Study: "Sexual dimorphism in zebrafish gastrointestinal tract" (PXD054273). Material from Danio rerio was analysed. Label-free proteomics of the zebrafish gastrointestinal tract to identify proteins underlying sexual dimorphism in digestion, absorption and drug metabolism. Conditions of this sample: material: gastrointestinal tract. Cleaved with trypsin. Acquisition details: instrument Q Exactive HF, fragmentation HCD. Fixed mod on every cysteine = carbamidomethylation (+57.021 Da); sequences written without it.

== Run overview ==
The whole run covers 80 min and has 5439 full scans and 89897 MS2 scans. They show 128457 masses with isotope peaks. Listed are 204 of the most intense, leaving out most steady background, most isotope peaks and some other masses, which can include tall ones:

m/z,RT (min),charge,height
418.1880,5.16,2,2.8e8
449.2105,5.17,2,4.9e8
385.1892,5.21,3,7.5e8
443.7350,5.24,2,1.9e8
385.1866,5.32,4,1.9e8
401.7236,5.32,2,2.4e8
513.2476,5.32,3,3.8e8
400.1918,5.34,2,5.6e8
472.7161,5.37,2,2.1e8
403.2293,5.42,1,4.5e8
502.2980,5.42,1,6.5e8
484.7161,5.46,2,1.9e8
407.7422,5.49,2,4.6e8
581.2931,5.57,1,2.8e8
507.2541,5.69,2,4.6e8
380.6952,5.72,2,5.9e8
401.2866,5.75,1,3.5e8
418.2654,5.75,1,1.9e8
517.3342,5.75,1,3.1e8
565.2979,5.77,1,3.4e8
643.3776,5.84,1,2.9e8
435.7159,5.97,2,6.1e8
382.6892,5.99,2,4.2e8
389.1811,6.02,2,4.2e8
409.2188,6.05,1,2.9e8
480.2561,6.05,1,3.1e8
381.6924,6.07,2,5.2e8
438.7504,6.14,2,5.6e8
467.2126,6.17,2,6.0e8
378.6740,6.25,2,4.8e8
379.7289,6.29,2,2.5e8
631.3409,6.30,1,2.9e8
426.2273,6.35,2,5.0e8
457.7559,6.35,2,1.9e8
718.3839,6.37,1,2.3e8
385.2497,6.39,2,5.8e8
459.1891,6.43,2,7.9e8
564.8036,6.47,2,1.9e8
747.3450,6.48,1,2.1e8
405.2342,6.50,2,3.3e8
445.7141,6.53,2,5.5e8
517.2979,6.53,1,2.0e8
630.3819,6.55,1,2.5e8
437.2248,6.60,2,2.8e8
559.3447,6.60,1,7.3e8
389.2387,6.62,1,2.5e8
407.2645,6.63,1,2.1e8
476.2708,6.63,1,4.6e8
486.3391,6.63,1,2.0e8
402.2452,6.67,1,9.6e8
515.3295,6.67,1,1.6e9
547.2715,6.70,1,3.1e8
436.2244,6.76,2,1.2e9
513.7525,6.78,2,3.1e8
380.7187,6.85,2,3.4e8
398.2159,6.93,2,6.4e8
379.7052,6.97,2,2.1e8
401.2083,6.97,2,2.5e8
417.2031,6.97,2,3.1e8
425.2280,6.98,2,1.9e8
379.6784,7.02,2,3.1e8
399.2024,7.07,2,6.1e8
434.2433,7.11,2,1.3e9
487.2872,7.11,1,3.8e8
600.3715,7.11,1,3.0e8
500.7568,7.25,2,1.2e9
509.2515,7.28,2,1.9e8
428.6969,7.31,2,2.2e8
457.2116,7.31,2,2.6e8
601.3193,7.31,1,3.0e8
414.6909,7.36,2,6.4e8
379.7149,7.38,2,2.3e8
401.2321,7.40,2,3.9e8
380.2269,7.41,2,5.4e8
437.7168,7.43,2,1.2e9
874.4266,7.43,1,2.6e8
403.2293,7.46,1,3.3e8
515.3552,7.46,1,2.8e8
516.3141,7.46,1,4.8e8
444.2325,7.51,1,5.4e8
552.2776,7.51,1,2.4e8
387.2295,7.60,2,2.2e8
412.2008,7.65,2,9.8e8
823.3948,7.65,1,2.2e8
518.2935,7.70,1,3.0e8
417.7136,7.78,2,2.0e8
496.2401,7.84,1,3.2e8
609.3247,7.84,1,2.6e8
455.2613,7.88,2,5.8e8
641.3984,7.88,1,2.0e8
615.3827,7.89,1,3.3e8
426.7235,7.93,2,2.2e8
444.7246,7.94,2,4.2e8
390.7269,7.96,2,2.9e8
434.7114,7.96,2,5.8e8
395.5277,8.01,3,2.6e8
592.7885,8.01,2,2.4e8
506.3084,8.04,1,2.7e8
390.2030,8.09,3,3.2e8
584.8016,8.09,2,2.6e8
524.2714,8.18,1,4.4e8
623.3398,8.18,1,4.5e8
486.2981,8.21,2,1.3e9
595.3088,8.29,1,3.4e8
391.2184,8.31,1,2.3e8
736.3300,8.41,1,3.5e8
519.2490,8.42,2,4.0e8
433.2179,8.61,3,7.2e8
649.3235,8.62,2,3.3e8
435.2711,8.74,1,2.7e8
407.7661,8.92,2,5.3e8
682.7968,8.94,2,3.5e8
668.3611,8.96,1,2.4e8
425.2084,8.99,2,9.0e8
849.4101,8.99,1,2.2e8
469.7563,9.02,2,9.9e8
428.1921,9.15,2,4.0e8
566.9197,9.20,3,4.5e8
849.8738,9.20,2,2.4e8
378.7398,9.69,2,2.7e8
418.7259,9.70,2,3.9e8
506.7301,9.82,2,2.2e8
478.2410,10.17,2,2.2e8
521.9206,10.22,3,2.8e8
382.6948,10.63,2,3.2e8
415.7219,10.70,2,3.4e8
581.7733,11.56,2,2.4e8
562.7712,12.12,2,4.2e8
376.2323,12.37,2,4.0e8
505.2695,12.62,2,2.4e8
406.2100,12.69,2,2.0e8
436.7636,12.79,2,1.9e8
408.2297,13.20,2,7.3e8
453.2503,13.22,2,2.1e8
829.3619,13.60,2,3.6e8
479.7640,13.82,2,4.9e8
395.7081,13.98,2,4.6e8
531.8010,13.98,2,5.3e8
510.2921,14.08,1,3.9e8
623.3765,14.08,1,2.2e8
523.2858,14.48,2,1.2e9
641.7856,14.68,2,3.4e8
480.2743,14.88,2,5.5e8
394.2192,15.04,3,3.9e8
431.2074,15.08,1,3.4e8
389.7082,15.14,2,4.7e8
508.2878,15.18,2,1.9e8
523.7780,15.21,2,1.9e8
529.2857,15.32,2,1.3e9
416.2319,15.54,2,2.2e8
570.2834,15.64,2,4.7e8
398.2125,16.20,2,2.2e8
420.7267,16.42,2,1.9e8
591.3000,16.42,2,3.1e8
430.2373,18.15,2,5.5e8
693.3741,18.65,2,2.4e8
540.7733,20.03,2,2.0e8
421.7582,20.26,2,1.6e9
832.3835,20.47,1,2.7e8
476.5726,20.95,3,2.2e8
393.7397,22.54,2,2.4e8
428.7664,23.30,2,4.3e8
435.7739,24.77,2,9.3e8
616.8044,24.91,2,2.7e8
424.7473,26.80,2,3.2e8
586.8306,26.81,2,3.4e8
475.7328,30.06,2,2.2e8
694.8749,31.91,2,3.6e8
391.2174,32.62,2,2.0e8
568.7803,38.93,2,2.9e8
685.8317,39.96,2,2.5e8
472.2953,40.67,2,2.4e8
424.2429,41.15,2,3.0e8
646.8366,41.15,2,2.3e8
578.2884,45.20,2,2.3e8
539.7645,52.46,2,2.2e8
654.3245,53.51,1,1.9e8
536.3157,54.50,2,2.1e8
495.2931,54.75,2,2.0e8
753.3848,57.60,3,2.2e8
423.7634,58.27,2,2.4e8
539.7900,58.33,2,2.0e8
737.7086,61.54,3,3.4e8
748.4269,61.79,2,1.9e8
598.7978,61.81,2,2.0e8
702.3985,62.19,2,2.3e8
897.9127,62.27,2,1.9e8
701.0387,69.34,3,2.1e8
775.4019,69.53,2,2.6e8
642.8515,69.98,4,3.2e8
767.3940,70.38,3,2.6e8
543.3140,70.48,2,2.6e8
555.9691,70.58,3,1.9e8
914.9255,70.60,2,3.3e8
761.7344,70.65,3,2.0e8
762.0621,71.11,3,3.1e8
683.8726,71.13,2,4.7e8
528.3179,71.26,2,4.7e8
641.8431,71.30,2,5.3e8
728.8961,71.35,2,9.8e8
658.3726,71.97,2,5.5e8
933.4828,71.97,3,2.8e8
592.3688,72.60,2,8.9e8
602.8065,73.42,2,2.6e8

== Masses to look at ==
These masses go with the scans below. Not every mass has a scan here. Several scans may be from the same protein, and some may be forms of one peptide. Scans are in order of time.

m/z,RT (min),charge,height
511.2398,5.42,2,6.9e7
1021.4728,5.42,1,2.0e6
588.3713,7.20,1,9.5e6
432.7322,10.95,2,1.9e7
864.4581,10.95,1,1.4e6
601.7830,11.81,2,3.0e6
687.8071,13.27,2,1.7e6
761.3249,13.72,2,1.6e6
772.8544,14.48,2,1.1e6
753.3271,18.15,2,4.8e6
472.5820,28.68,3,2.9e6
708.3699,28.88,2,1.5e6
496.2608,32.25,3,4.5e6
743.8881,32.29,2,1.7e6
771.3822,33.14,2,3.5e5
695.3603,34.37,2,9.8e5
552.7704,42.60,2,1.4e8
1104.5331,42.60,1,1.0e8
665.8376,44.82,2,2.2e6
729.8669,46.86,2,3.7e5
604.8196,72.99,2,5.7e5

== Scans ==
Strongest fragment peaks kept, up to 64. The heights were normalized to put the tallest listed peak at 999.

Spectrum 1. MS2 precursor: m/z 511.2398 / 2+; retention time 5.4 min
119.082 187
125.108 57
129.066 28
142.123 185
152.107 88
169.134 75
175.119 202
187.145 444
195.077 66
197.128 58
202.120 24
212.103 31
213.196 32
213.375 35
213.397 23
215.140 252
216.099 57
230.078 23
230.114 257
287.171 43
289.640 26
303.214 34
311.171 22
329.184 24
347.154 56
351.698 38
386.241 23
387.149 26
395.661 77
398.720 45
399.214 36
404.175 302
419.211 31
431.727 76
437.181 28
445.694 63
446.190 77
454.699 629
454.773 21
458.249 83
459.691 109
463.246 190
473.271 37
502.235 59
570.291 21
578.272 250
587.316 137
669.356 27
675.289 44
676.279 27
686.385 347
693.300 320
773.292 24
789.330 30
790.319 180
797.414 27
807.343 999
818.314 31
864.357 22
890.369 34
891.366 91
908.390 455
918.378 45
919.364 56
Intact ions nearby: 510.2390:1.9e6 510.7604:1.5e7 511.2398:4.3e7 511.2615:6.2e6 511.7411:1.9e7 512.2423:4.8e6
Putative peptide: LTNDDCKR 99%
Protein: chymotrypsin (ctrb.1, Q7SX97)
Fragment assignments:
y1 175.119
a2 187.145
b2-18 197.128
b2 215.140
internal-TN 216.099
internal-ND 230.078
y4^2+ 289.640
y2 303.214
b3-18 311.171
b3 329.184
y5^2+ 347.154
y6-17^2+ 395.661
y6^2+ 404.175
y7-18^2+ 445.694
y7-17^2+ 446.190
y7^2+ 454.699
y3 463.246
precursor-18^2+ 502.235
y4 578.272
y5-18 675.289
y5-17 676.279
y5 693.300
y6-18 789.330
y6-17 790.319
y6 807.343
y7-17 891.366
y7 908.390

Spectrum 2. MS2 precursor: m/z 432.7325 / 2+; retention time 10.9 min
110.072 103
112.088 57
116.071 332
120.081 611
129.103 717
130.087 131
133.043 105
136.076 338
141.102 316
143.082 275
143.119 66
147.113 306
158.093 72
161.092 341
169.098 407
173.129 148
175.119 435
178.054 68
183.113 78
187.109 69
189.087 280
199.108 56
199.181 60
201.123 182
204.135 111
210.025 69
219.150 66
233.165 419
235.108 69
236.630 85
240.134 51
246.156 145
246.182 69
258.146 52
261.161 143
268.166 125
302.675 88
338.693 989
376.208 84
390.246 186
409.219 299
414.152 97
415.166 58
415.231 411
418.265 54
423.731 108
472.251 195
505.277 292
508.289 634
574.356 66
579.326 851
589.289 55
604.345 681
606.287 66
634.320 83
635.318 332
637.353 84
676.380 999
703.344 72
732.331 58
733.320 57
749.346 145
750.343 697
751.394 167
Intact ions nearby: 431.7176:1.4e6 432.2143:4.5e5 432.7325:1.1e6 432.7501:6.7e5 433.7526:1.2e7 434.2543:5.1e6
Putative peptide: STPAVYAR 99%
Protein: chymotrypsin (ctrb.1, Q7SX97)
Fragment assignments:
immonium R-17 112.088
immonium Y 136.076
y1-17 158.093
a2 161.092
y1 175.119
b2 189.087
y2 246.156
a3 258.146
internal-PAV 268.166
y6^2+ 338.693
y3 409.219
precursor-18^2+ 423.731
y4 508.289
y5 579.326
y6 676.380

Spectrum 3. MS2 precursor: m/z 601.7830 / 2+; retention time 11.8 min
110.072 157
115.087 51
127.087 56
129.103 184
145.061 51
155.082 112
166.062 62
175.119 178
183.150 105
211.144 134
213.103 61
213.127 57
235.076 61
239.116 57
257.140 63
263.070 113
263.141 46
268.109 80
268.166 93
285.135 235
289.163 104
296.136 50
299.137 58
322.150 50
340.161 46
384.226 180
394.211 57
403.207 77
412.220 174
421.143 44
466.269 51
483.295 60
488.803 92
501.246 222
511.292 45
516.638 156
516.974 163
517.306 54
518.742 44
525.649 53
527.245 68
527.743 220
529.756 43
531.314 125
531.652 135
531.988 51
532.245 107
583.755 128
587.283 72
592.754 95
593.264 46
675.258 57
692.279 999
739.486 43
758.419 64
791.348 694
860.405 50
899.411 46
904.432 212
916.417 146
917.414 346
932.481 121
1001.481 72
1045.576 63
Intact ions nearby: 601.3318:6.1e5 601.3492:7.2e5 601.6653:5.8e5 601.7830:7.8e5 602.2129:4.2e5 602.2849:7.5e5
Putative peptide: SGGPLVCENNR 99%
Protein: chymotrypsin (ctrb.1, Q7SX97)
Fragment assignments:
internal-GP-28 127.087
b2 145.061
internal-GP 155.082
y1 175.119
internal-PL-28 183.150
internal-PL 211.144
internal-GPL 268.166
y2 289.163
b4 299.137
a5 384.226
b5-18 394.211
y3 403.207
b5 412.220
a6 483.295
y8^2+ 501.246
b6 511.292
y9^2+ 529.756
y4 532.245
precursor-17^2+ 593.264
y5-17 675.258
y5 692.279
y6 791.348
y7 904.432
y8 1001.481

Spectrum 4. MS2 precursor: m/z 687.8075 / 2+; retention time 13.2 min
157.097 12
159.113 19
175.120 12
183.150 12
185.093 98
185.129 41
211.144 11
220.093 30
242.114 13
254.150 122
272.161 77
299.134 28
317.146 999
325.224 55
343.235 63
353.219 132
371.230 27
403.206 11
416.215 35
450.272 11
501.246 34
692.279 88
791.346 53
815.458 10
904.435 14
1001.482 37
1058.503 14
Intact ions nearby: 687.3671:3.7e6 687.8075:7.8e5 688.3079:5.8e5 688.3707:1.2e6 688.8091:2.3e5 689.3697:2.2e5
Relative to scan 3, this peptide measures about 172.05 Da heavier. The peaks in common include that scan's y1, y3, y5, y6, y7, y8 and y8^2+.
Putative peptide: GDSGGPLVCENNR 90%
Protein: chymotrypsin (ctrb.1, Q7SX97)
Fragment assignments:
y1 175.120
y3 403.206
y8^2+ 501.246
y5 692.279
y6 791.346
y7 904.435
y8 1001.482
y9 1058.503

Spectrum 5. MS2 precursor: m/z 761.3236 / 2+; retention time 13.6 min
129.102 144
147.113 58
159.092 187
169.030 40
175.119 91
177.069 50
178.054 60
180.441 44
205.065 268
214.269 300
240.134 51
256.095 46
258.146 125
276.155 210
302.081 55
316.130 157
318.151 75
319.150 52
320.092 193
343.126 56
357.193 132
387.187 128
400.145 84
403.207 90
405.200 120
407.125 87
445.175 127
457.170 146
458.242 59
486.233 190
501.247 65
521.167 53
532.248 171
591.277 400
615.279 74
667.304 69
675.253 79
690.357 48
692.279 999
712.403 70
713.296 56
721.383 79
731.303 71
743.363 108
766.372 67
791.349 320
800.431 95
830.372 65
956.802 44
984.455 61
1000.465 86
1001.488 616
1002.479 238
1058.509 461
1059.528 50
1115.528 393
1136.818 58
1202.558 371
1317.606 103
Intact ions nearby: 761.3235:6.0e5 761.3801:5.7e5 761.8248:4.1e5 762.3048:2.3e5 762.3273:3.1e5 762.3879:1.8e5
Against scan 4, the neutral mass is about 147.03 Da heavier. Shared peaks include scan 4's y1, y3, y5, y6, y8, y8^2+ and y9.
Putative peptide: M(ox)GDSGGPLVCENNR 99%
Protein: chymotrypsin (ctrb.1, Q7SX97)
Fragment assignments:
y1 175.119
a2 177.069
b2 205.065
b3-64 256.095
b3-18 302.081
b3 320.092
b4-64 343.126
b5-64 400.145
y3 403.207
b4 407.125
b6-64 457.170
y8^2+ 501.247
b6 521.167
y4 532.248
b8-64 667.304
y5-17 675.253
y5 692.279
b8-18 713.296
b8 731.303
b9-64 766.372
y6 791.349
b9 830.372
y8-17 984.455
y8 1001.488
y9 1058.509
y10 1115.528
y11 1202.558

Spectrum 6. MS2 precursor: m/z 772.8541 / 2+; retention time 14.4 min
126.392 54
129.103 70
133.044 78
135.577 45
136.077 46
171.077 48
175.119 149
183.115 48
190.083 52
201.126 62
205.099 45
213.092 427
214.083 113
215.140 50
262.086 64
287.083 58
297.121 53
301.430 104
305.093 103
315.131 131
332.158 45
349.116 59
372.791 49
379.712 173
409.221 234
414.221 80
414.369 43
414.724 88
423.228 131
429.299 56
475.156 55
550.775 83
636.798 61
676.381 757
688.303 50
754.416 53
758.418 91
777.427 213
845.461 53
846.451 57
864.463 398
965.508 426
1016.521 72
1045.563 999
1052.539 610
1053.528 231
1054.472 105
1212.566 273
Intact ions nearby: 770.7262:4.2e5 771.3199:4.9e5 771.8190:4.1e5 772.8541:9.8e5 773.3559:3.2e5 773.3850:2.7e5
Against scan 2, the neutral mass is about 680.24 Da heavier. Recurring here: that scan's y1, y3 and y6.
Putative peptide: GSSTCSTSTPAVYAR 99%
Protein: chymotrypsin (ctrb.1, Q7SX97)
Fragment assignments:
immonium C(cam) 133.044
immonium Y 136.077
y1 175.119
b3-18 214.083
internal-TC 262.086
b4-18 315.131
internal-STC 349.116
y3 409.221
y6 676.381
y7 777.427
y8-18 846.451
y8 864.463
y9 965.508
y10 1052.539
y11 1212.566

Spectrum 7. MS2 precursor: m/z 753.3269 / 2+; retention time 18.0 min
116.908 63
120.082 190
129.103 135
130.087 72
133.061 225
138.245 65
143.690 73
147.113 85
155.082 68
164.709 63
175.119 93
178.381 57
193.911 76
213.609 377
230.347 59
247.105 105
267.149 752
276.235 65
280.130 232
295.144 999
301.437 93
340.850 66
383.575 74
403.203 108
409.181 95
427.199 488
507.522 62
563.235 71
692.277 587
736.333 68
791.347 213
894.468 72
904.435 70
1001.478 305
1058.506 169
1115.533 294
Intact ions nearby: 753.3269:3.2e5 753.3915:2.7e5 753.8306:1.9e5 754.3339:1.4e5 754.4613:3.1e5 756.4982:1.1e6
Against scan 5, this peptide measures about 15.99 Da lighter. Recurring here: that scan's y1, y3, y5, y6, y8, y9 and y10.
Putative peptide: MGDSGGPLVCENNR 99%
Protein: chymotrypsin (ctrb.1, Q7SX97)
Fragment assignments:
y1 175.119
y3 403.203
y5 692.277
y6 791.347
y7 904.435
y8 1001.478
y9 1058.506
y10 1115.533

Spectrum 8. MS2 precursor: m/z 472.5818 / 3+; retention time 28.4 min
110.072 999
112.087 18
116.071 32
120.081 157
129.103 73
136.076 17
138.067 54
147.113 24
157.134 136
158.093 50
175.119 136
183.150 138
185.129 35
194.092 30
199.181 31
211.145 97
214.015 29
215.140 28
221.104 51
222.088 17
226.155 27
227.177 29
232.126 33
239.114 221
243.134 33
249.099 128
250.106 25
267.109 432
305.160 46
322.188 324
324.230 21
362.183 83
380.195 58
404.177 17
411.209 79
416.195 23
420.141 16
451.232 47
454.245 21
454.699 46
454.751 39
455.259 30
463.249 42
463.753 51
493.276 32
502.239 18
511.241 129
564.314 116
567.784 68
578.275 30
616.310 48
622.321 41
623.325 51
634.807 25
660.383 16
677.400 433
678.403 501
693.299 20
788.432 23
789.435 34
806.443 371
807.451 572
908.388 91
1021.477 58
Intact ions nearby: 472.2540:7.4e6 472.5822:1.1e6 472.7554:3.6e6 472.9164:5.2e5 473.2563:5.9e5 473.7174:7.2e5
Against scan 1, this peptide measures about 394.26 Da heavier. The peaks in common include that scan's y1, y3, y4, y5, y6^2+, y7 and y7^2+.
Putative peptide: ALPLLTNDDCKR 90%
Protein: chymotrypsin (ctrb.1, Q7SX97)
Fragment assignments:
immonium R-17 112.087
a2 157.134
y1-17 158.093
y1 175.119
b2 185.129
y3^2+ 232.126
y6^2+ 404.177
y10^3+ 411.209
y7^2+ 454.699
y3 463.249
y8-18^2+ 502.239
y8^2+ 511.241
y9^2+ 567.784
y4 578.275
y10^2+ 616.310
y5 693.299
y7 908.388
y8 1021.477

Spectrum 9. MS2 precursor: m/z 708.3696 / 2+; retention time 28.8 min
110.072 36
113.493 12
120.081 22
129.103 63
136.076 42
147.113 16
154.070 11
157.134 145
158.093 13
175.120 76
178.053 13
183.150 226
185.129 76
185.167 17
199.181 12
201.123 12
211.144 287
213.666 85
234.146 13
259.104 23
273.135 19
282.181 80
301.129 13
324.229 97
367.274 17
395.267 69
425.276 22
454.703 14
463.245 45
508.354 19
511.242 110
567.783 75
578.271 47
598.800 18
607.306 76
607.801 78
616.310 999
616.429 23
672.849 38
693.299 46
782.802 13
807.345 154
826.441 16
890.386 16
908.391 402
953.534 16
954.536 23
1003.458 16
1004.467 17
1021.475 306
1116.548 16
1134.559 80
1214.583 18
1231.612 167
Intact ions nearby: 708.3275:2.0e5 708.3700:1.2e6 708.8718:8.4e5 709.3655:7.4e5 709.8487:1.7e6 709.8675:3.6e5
The same neutral mass as scan 8, in a different charge state and at about the same time. Recurring here: scan 8's y4, y5, y7, y7^2+, y8, y8^2+, y9^2+ and y10^2+.
Putative peptide: ALPLLTNDDCKR 99%
Protein: chymotrypsin (ctrb.1, Q7SX97)
Fragment assignments:
a2 157.134
y1-17 158.093
y1 175.120
internal-LP-28 183.150
b2 185.129
internal-LP 211.144
b3 282.181
internal-LPL 324.229
a4 367.274
b4 395.267
internal-PLLT 425.276
y7^2+ 454.703
y3 463.245
b5 508.354
y8^2+ 511.242
y9^2+ 567.783
y4 578.271
y10-18^2+ 607.306
y10-17^2+ 607.801
y10^2+ 616.310
y11^2+ 672.849
y5 693.299
y6 807.345
y7-18 890.386
y7 908.391
y8-18 1003.458
y8-18 isotope 1004.467
y8 1021.475
y9-18 1116.548
y9 1134.559
y10-17 1214.583
y10 1231.612

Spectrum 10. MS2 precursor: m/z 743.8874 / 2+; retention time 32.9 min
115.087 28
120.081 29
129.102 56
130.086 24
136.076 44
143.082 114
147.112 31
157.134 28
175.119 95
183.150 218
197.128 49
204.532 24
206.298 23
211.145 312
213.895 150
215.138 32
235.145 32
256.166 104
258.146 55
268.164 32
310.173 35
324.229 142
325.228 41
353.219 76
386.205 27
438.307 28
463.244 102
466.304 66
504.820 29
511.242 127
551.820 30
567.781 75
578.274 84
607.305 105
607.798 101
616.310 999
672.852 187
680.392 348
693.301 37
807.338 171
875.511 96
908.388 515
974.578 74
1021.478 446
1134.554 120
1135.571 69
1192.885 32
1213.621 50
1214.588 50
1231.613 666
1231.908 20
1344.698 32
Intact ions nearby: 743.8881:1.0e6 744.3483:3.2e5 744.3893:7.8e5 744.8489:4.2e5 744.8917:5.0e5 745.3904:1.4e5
Relative to scan 9, this peptide measures about 71.04 Da heavier. Recurring here: scan 9's y7, y8, y8^2+, y9, y9^2+, y10, y10^2+ and y11^2+. Shifted by that mass: scan 9's b2 to 256.166 (b3 here), b3 to 353.219 (b4 here), b4 to 466.304 (b5 here).
Putative peptide: AALPLLTNDDCKR 99%
Protein: chymotrypsin (ctrb.1, Q7SX97)
Fragment assignments:
a2 115.087
b2 143.082
y1 175.119
internal-LP-28 183.150
internal-LT-18 197.128
internal-LP 211.145
internal-LT 215.138
b3 256.166
internal-LPL 324.229
b4 353.219
a5 438.307
y3 463.244
b5 466.304
y8^2+ 511.242
y9^2+ 567.781
y4 578.274
y10-18^2+ 607.305
y10-17^2+ 607.798
y10^2+ 616.310
y11^2+ 672.852
y5 693.301
y6 807.338
y7 908.388
y8 1021.478
y9 1134.554
y10-17 1214.588
y10 1231.613
y11 1344.698

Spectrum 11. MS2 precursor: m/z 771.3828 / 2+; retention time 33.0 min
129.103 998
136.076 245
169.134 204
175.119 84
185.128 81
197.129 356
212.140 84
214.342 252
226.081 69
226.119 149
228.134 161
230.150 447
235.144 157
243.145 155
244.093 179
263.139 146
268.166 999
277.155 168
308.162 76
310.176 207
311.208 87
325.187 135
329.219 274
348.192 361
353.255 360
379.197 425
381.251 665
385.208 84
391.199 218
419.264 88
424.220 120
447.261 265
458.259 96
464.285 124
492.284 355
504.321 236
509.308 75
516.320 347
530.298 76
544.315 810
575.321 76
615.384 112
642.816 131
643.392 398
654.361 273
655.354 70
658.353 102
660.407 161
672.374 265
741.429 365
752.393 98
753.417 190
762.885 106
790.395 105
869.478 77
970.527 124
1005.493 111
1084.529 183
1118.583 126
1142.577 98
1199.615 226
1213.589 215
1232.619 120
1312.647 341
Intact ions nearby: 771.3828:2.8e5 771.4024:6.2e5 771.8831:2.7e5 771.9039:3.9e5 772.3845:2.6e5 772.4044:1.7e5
Putative peptide: ENVGGDTQPDQLIR 90%
Protein: Ubiquitin-conjugating enzyme E2 C isoform X1 (ube2c, A0AC58JRW0)
Fragment assignments:
y1 175.119
b2-18 226.081
b2 244.093
y6 741.429
y7 869.478
y8 970.527
y10 1142.577
y11 1199.615

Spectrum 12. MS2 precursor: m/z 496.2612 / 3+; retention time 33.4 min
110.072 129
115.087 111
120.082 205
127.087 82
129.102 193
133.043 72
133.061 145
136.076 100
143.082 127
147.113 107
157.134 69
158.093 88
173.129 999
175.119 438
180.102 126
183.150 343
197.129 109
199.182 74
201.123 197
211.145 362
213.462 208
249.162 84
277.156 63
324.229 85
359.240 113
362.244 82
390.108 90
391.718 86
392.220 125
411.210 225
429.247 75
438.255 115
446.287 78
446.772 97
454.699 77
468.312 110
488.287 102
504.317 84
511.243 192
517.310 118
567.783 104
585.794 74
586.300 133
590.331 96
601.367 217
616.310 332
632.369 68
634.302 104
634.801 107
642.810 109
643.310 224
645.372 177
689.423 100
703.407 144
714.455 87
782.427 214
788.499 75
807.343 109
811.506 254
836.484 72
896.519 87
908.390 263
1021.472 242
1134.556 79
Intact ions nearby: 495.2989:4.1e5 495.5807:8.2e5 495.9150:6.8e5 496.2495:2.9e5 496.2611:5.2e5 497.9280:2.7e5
Same neutral mass as scan 10, at another charge and at about the same time. The peaks in common include scan 10's y1, y6, y7, y8, y8^2+, y9, y9^2+ and y10^2+.
Putative peptide: AALPLLTNDDCKR 99%
Protein: chymotrypsin (ctrb.1, Q7SX97)
Fragment assignments:
a2 115.087
immonium C(cam) 133.043
b2 143.082
y1-17 158.093
y1 175.119
internal-LPL 324.229
y10^3+ 411.210
y7^2+ 454.699
y8^2+ 511.243
y9^2+ 567.783
y10^2+ 616.310
y6 807.343
y7 908.390
y8 1021.472
y9 1134.556

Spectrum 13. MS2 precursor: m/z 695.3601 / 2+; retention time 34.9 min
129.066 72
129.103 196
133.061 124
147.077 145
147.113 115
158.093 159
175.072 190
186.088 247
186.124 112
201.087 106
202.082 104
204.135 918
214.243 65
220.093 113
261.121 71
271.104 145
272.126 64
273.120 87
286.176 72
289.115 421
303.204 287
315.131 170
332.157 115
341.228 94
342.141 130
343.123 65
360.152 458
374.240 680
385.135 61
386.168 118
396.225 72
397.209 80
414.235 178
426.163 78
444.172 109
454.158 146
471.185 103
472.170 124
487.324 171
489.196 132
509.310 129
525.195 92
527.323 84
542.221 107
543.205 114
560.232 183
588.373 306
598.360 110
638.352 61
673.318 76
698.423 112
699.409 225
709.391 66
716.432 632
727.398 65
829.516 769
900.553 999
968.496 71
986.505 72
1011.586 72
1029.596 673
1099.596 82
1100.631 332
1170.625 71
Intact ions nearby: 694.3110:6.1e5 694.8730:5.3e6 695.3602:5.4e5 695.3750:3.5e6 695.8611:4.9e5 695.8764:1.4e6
Putative peptide: LRAW(ox)VDQTIASN 35%; alternatively something unlisted 65%
Protein: chymotrypsin (ctrb.1, Q7SX97), if the peptide is right
Fragment assignments:
y1 133.061
y2-18 202.082
y2 220.093
y3-18 273.120
b3 341.228
b8-18 968.496
b8 986.505
b9 1099.596
b10 1170.625

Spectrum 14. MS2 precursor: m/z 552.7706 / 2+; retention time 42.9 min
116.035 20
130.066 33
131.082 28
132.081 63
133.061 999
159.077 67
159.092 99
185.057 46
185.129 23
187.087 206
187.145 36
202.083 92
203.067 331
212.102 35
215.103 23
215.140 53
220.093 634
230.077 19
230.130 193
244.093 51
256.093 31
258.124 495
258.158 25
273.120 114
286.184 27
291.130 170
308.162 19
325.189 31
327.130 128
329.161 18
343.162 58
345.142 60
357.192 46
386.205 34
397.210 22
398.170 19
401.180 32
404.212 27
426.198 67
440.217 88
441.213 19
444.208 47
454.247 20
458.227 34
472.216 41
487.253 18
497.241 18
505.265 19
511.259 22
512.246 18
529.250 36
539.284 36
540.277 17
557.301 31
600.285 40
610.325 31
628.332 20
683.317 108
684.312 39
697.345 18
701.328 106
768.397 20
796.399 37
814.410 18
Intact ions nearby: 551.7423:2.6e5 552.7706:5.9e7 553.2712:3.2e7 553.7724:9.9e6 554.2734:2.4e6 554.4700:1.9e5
Putative peptide: AWVDQTIASN 99%
Protein: chymotrypsin (ctrb.1, Q7SX97)
Fragment assignments:
y1-17 116.035
internal-AS-28 131.082
y1 133.061
internal-AS 159.077
immonium W 159.092
internal-IA 185.129
internal-TI-28 187.145
y2-18 202.083
y2-17 203.067
internal-VD 215.103
internal-TI 215.140
y2 220.093
a2 230.130
internal-DQ 244.093
b2 258.124
y3-18 273.120
y3 291.130
internal-DQT-18 327.130
internal-VDQ 343.162
internal-DQT 345.142
b3 357.192
y4-18 386.205
internal-WVD 401.180
y4 404.212
internal-VDQT 444.208
internal-DQTI 458.227
b4 472.216
y5-18 487.253
y5 505.265
b5 600.285
b6-18 683.317
b6-17 684.312
b6 701.328
b7-18 796.399
b7 814.410

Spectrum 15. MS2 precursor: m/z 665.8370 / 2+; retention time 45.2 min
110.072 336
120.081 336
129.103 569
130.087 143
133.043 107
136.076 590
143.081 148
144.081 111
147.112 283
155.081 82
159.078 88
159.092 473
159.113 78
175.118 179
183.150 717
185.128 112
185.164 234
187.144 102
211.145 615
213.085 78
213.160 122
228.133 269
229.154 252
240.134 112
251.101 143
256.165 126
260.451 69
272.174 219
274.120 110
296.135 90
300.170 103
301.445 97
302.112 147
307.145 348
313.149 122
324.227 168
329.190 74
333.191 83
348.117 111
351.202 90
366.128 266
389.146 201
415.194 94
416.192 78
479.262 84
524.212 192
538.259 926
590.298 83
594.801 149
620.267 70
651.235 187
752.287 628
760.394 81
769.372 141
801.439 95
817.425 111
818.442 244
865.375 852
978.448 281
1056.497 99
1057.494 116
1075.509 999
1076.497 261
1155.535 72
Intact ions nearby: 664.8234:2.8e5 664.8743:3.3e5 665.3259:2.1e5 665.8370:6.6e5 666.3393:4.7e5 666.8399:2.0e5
Against scan 10, this peptide measures about 156.10 Da lighter. Recurring here: that scan's b2 and b3. Shifted by that mass: scan 10's y3 to 307.145 (y2 here), y6 to 651.235 (y5 here), y7 to 752.287 (y6 here), y8 to 865.375 (y7 here), y9 to 978.448 (y8 here).
Putative peptide: AALPLLTNDDCK 99%
Protein: chymotrypsin (ctrb.1, Q7SX97)
Fragment assignments:
y1-18 129.103
y1-17 130.087
immonium C(cam) 133.043
b2 143.081
y1 147.112
b3 256.165
y2 307.145
internal-LPL 324.227
y9^2+ 538.259
y10^2+ 594.801
y5 651.235
y6 752.287
y7 865.375
y8 978.448
y9-18 1057.494
y9 1075.509

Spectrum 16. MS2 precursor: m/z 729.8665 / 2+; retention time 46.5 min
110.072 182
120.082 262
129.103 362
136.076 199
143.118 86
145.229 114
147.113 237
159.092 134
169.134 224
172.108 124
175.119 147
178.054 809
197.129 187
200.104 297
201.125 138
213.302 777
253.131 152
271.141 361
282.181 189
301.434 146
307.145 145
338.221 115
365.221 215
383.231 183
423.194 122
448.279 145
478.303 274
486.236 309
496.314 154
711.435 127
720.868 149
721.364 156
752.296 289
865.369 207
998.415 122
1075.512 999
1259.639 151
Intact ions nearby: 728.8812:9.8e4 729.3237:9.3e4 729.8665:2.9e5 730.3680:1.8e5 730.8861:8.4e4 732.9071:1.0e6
Compared with scan 15, the neutral mass is about 128.06 Da heavier. Shared peaks include that scan's y1, y2, y6, y7 and y9. Shifted by that mass: scan 15's b2 to 271.141 (b3 here).
Putative peptide: QAALPLLTNDDCK 99%
Protein: chymotrypsin (ctrb.1, Q7SX97)
Fragment assignments:
y1-18 129.103
y1 147.113
a2 172.108
b2 200.104
b3-18 253.131
b3 271.141
internal-ALP 282.181
y2 307.145
precursor-18^2+ 720.868
precursor-18^2+ isotope 721.364
y6 752.296
y7 865.369
y9 1075.512
y11 1259.639

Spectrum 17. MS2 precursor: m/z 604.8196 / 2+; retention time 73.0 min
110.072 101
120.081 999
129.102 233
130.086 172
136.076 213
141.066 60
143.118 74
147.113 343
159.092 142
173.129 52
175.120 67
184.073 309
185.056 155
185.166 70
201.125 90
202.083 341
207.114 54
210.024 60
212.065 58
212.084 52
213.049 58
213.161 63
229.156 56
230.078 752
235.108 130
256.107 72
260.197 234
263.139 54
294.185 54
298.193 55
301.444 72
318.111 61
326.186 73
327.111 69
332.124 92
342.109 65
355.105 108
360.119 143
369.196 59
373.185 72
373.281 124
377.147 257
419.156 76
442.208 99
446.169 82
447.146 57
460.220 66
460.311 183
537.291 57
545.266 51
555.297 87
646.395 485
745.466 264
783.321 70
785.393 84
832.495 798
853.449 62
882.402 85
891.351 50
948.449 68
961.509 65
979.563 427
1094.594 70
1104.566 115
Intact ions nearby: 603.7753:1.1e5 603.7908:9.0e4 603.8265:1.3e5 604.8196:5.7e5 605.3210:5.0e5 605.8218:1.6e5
Putative peptide: NDFSVWSILK 99%
Protein: Oxysterol-binding protein (osbpl2b, A0A8M2B8V1)
Fragment assignments:
immonium F 120.081
y1-18 129.102
y1-17 130.086
y1 147.113
immonium W 159.092
internal-SI-28 173.129
internal-SI 201.125
a2 202.083
internal-FS-28 207.114
b2-18 212.065
b2-17 213.049
b2 230.078
internal-FS 235.108
y2 260.197
b3-17 360.119
internal-SVW 373.185
y3 373.281
b3 377.147
b4-18 446.169
b4-17 447.146
internal-SVWS 460.220
y4 460.311
y5 646.395
y6 745.466
y7 832.495
y8 979.563
y9 1094.594

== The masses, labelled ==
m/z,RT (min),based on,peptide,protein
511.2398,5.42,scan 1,LTNDDCKR,ctrb.1
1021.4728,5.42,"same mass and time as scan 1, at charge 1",LTNDDCKR,ctrb.1
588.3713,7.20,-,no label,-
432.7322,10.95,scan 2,STPAVYAR,ctrb.1
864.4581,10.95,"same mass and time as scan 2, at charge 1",STPAVYAR,ctrb.1
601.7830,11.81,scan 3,SGGPLVCENNR,ctrb.1
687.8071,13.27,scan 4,GDSGGPLVCENNR,ctrb.1
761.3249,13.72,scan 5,M(ox)GDSGGPLVCENNR,ctrb.1
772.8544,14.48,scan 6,GSSTCSTSTPAVYAR,ctrb.1
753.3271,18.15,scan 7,MGDSGGPLVCENNR,ctrb.1
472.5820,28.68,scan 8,ALPLLTNDDCKR,ctrb.1
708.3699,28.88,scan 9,ALPLLTNDDCKR,ctrb.1
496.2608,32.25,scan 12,AALPLLTNDDCKR,ctrb.1
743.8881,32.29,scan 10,AALPLLTNDDCKR,ctrb.1
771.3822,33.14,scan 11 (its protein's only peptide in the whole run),ENVGGDTQPDQLIR,ube2c (rests on one peptide)
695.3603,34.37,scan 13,LRAW(ox)VDQTIASN (only a guess),"ctrb.1, if the peptide is right"
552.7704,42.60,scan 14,AWVDQTIASN,ctrb.1
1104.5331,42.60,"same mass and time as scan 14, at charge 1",AWVDQTIASN,ctrb.1
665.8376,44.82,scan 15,AALPLLTNDDCK,ctrb.1
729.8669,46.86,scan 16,QAALPLLTNDDCK,ctrb.1
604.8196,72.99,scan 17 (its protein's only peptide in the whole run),NDFSVWSILK,osbpl2b (rests on one peptide)

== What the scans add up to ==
- Scans 1, 2, 3, 4, 5, 6, 7, 8, 9, 10, 12, 14, 15 and 16: 11 peptides of chymotrypsin (ctrb.1, Q7SX97). These scans cover residues 175-188, 210-223, 234-248 and 254-263 of its 263 residues. Scan 13 may belong here too.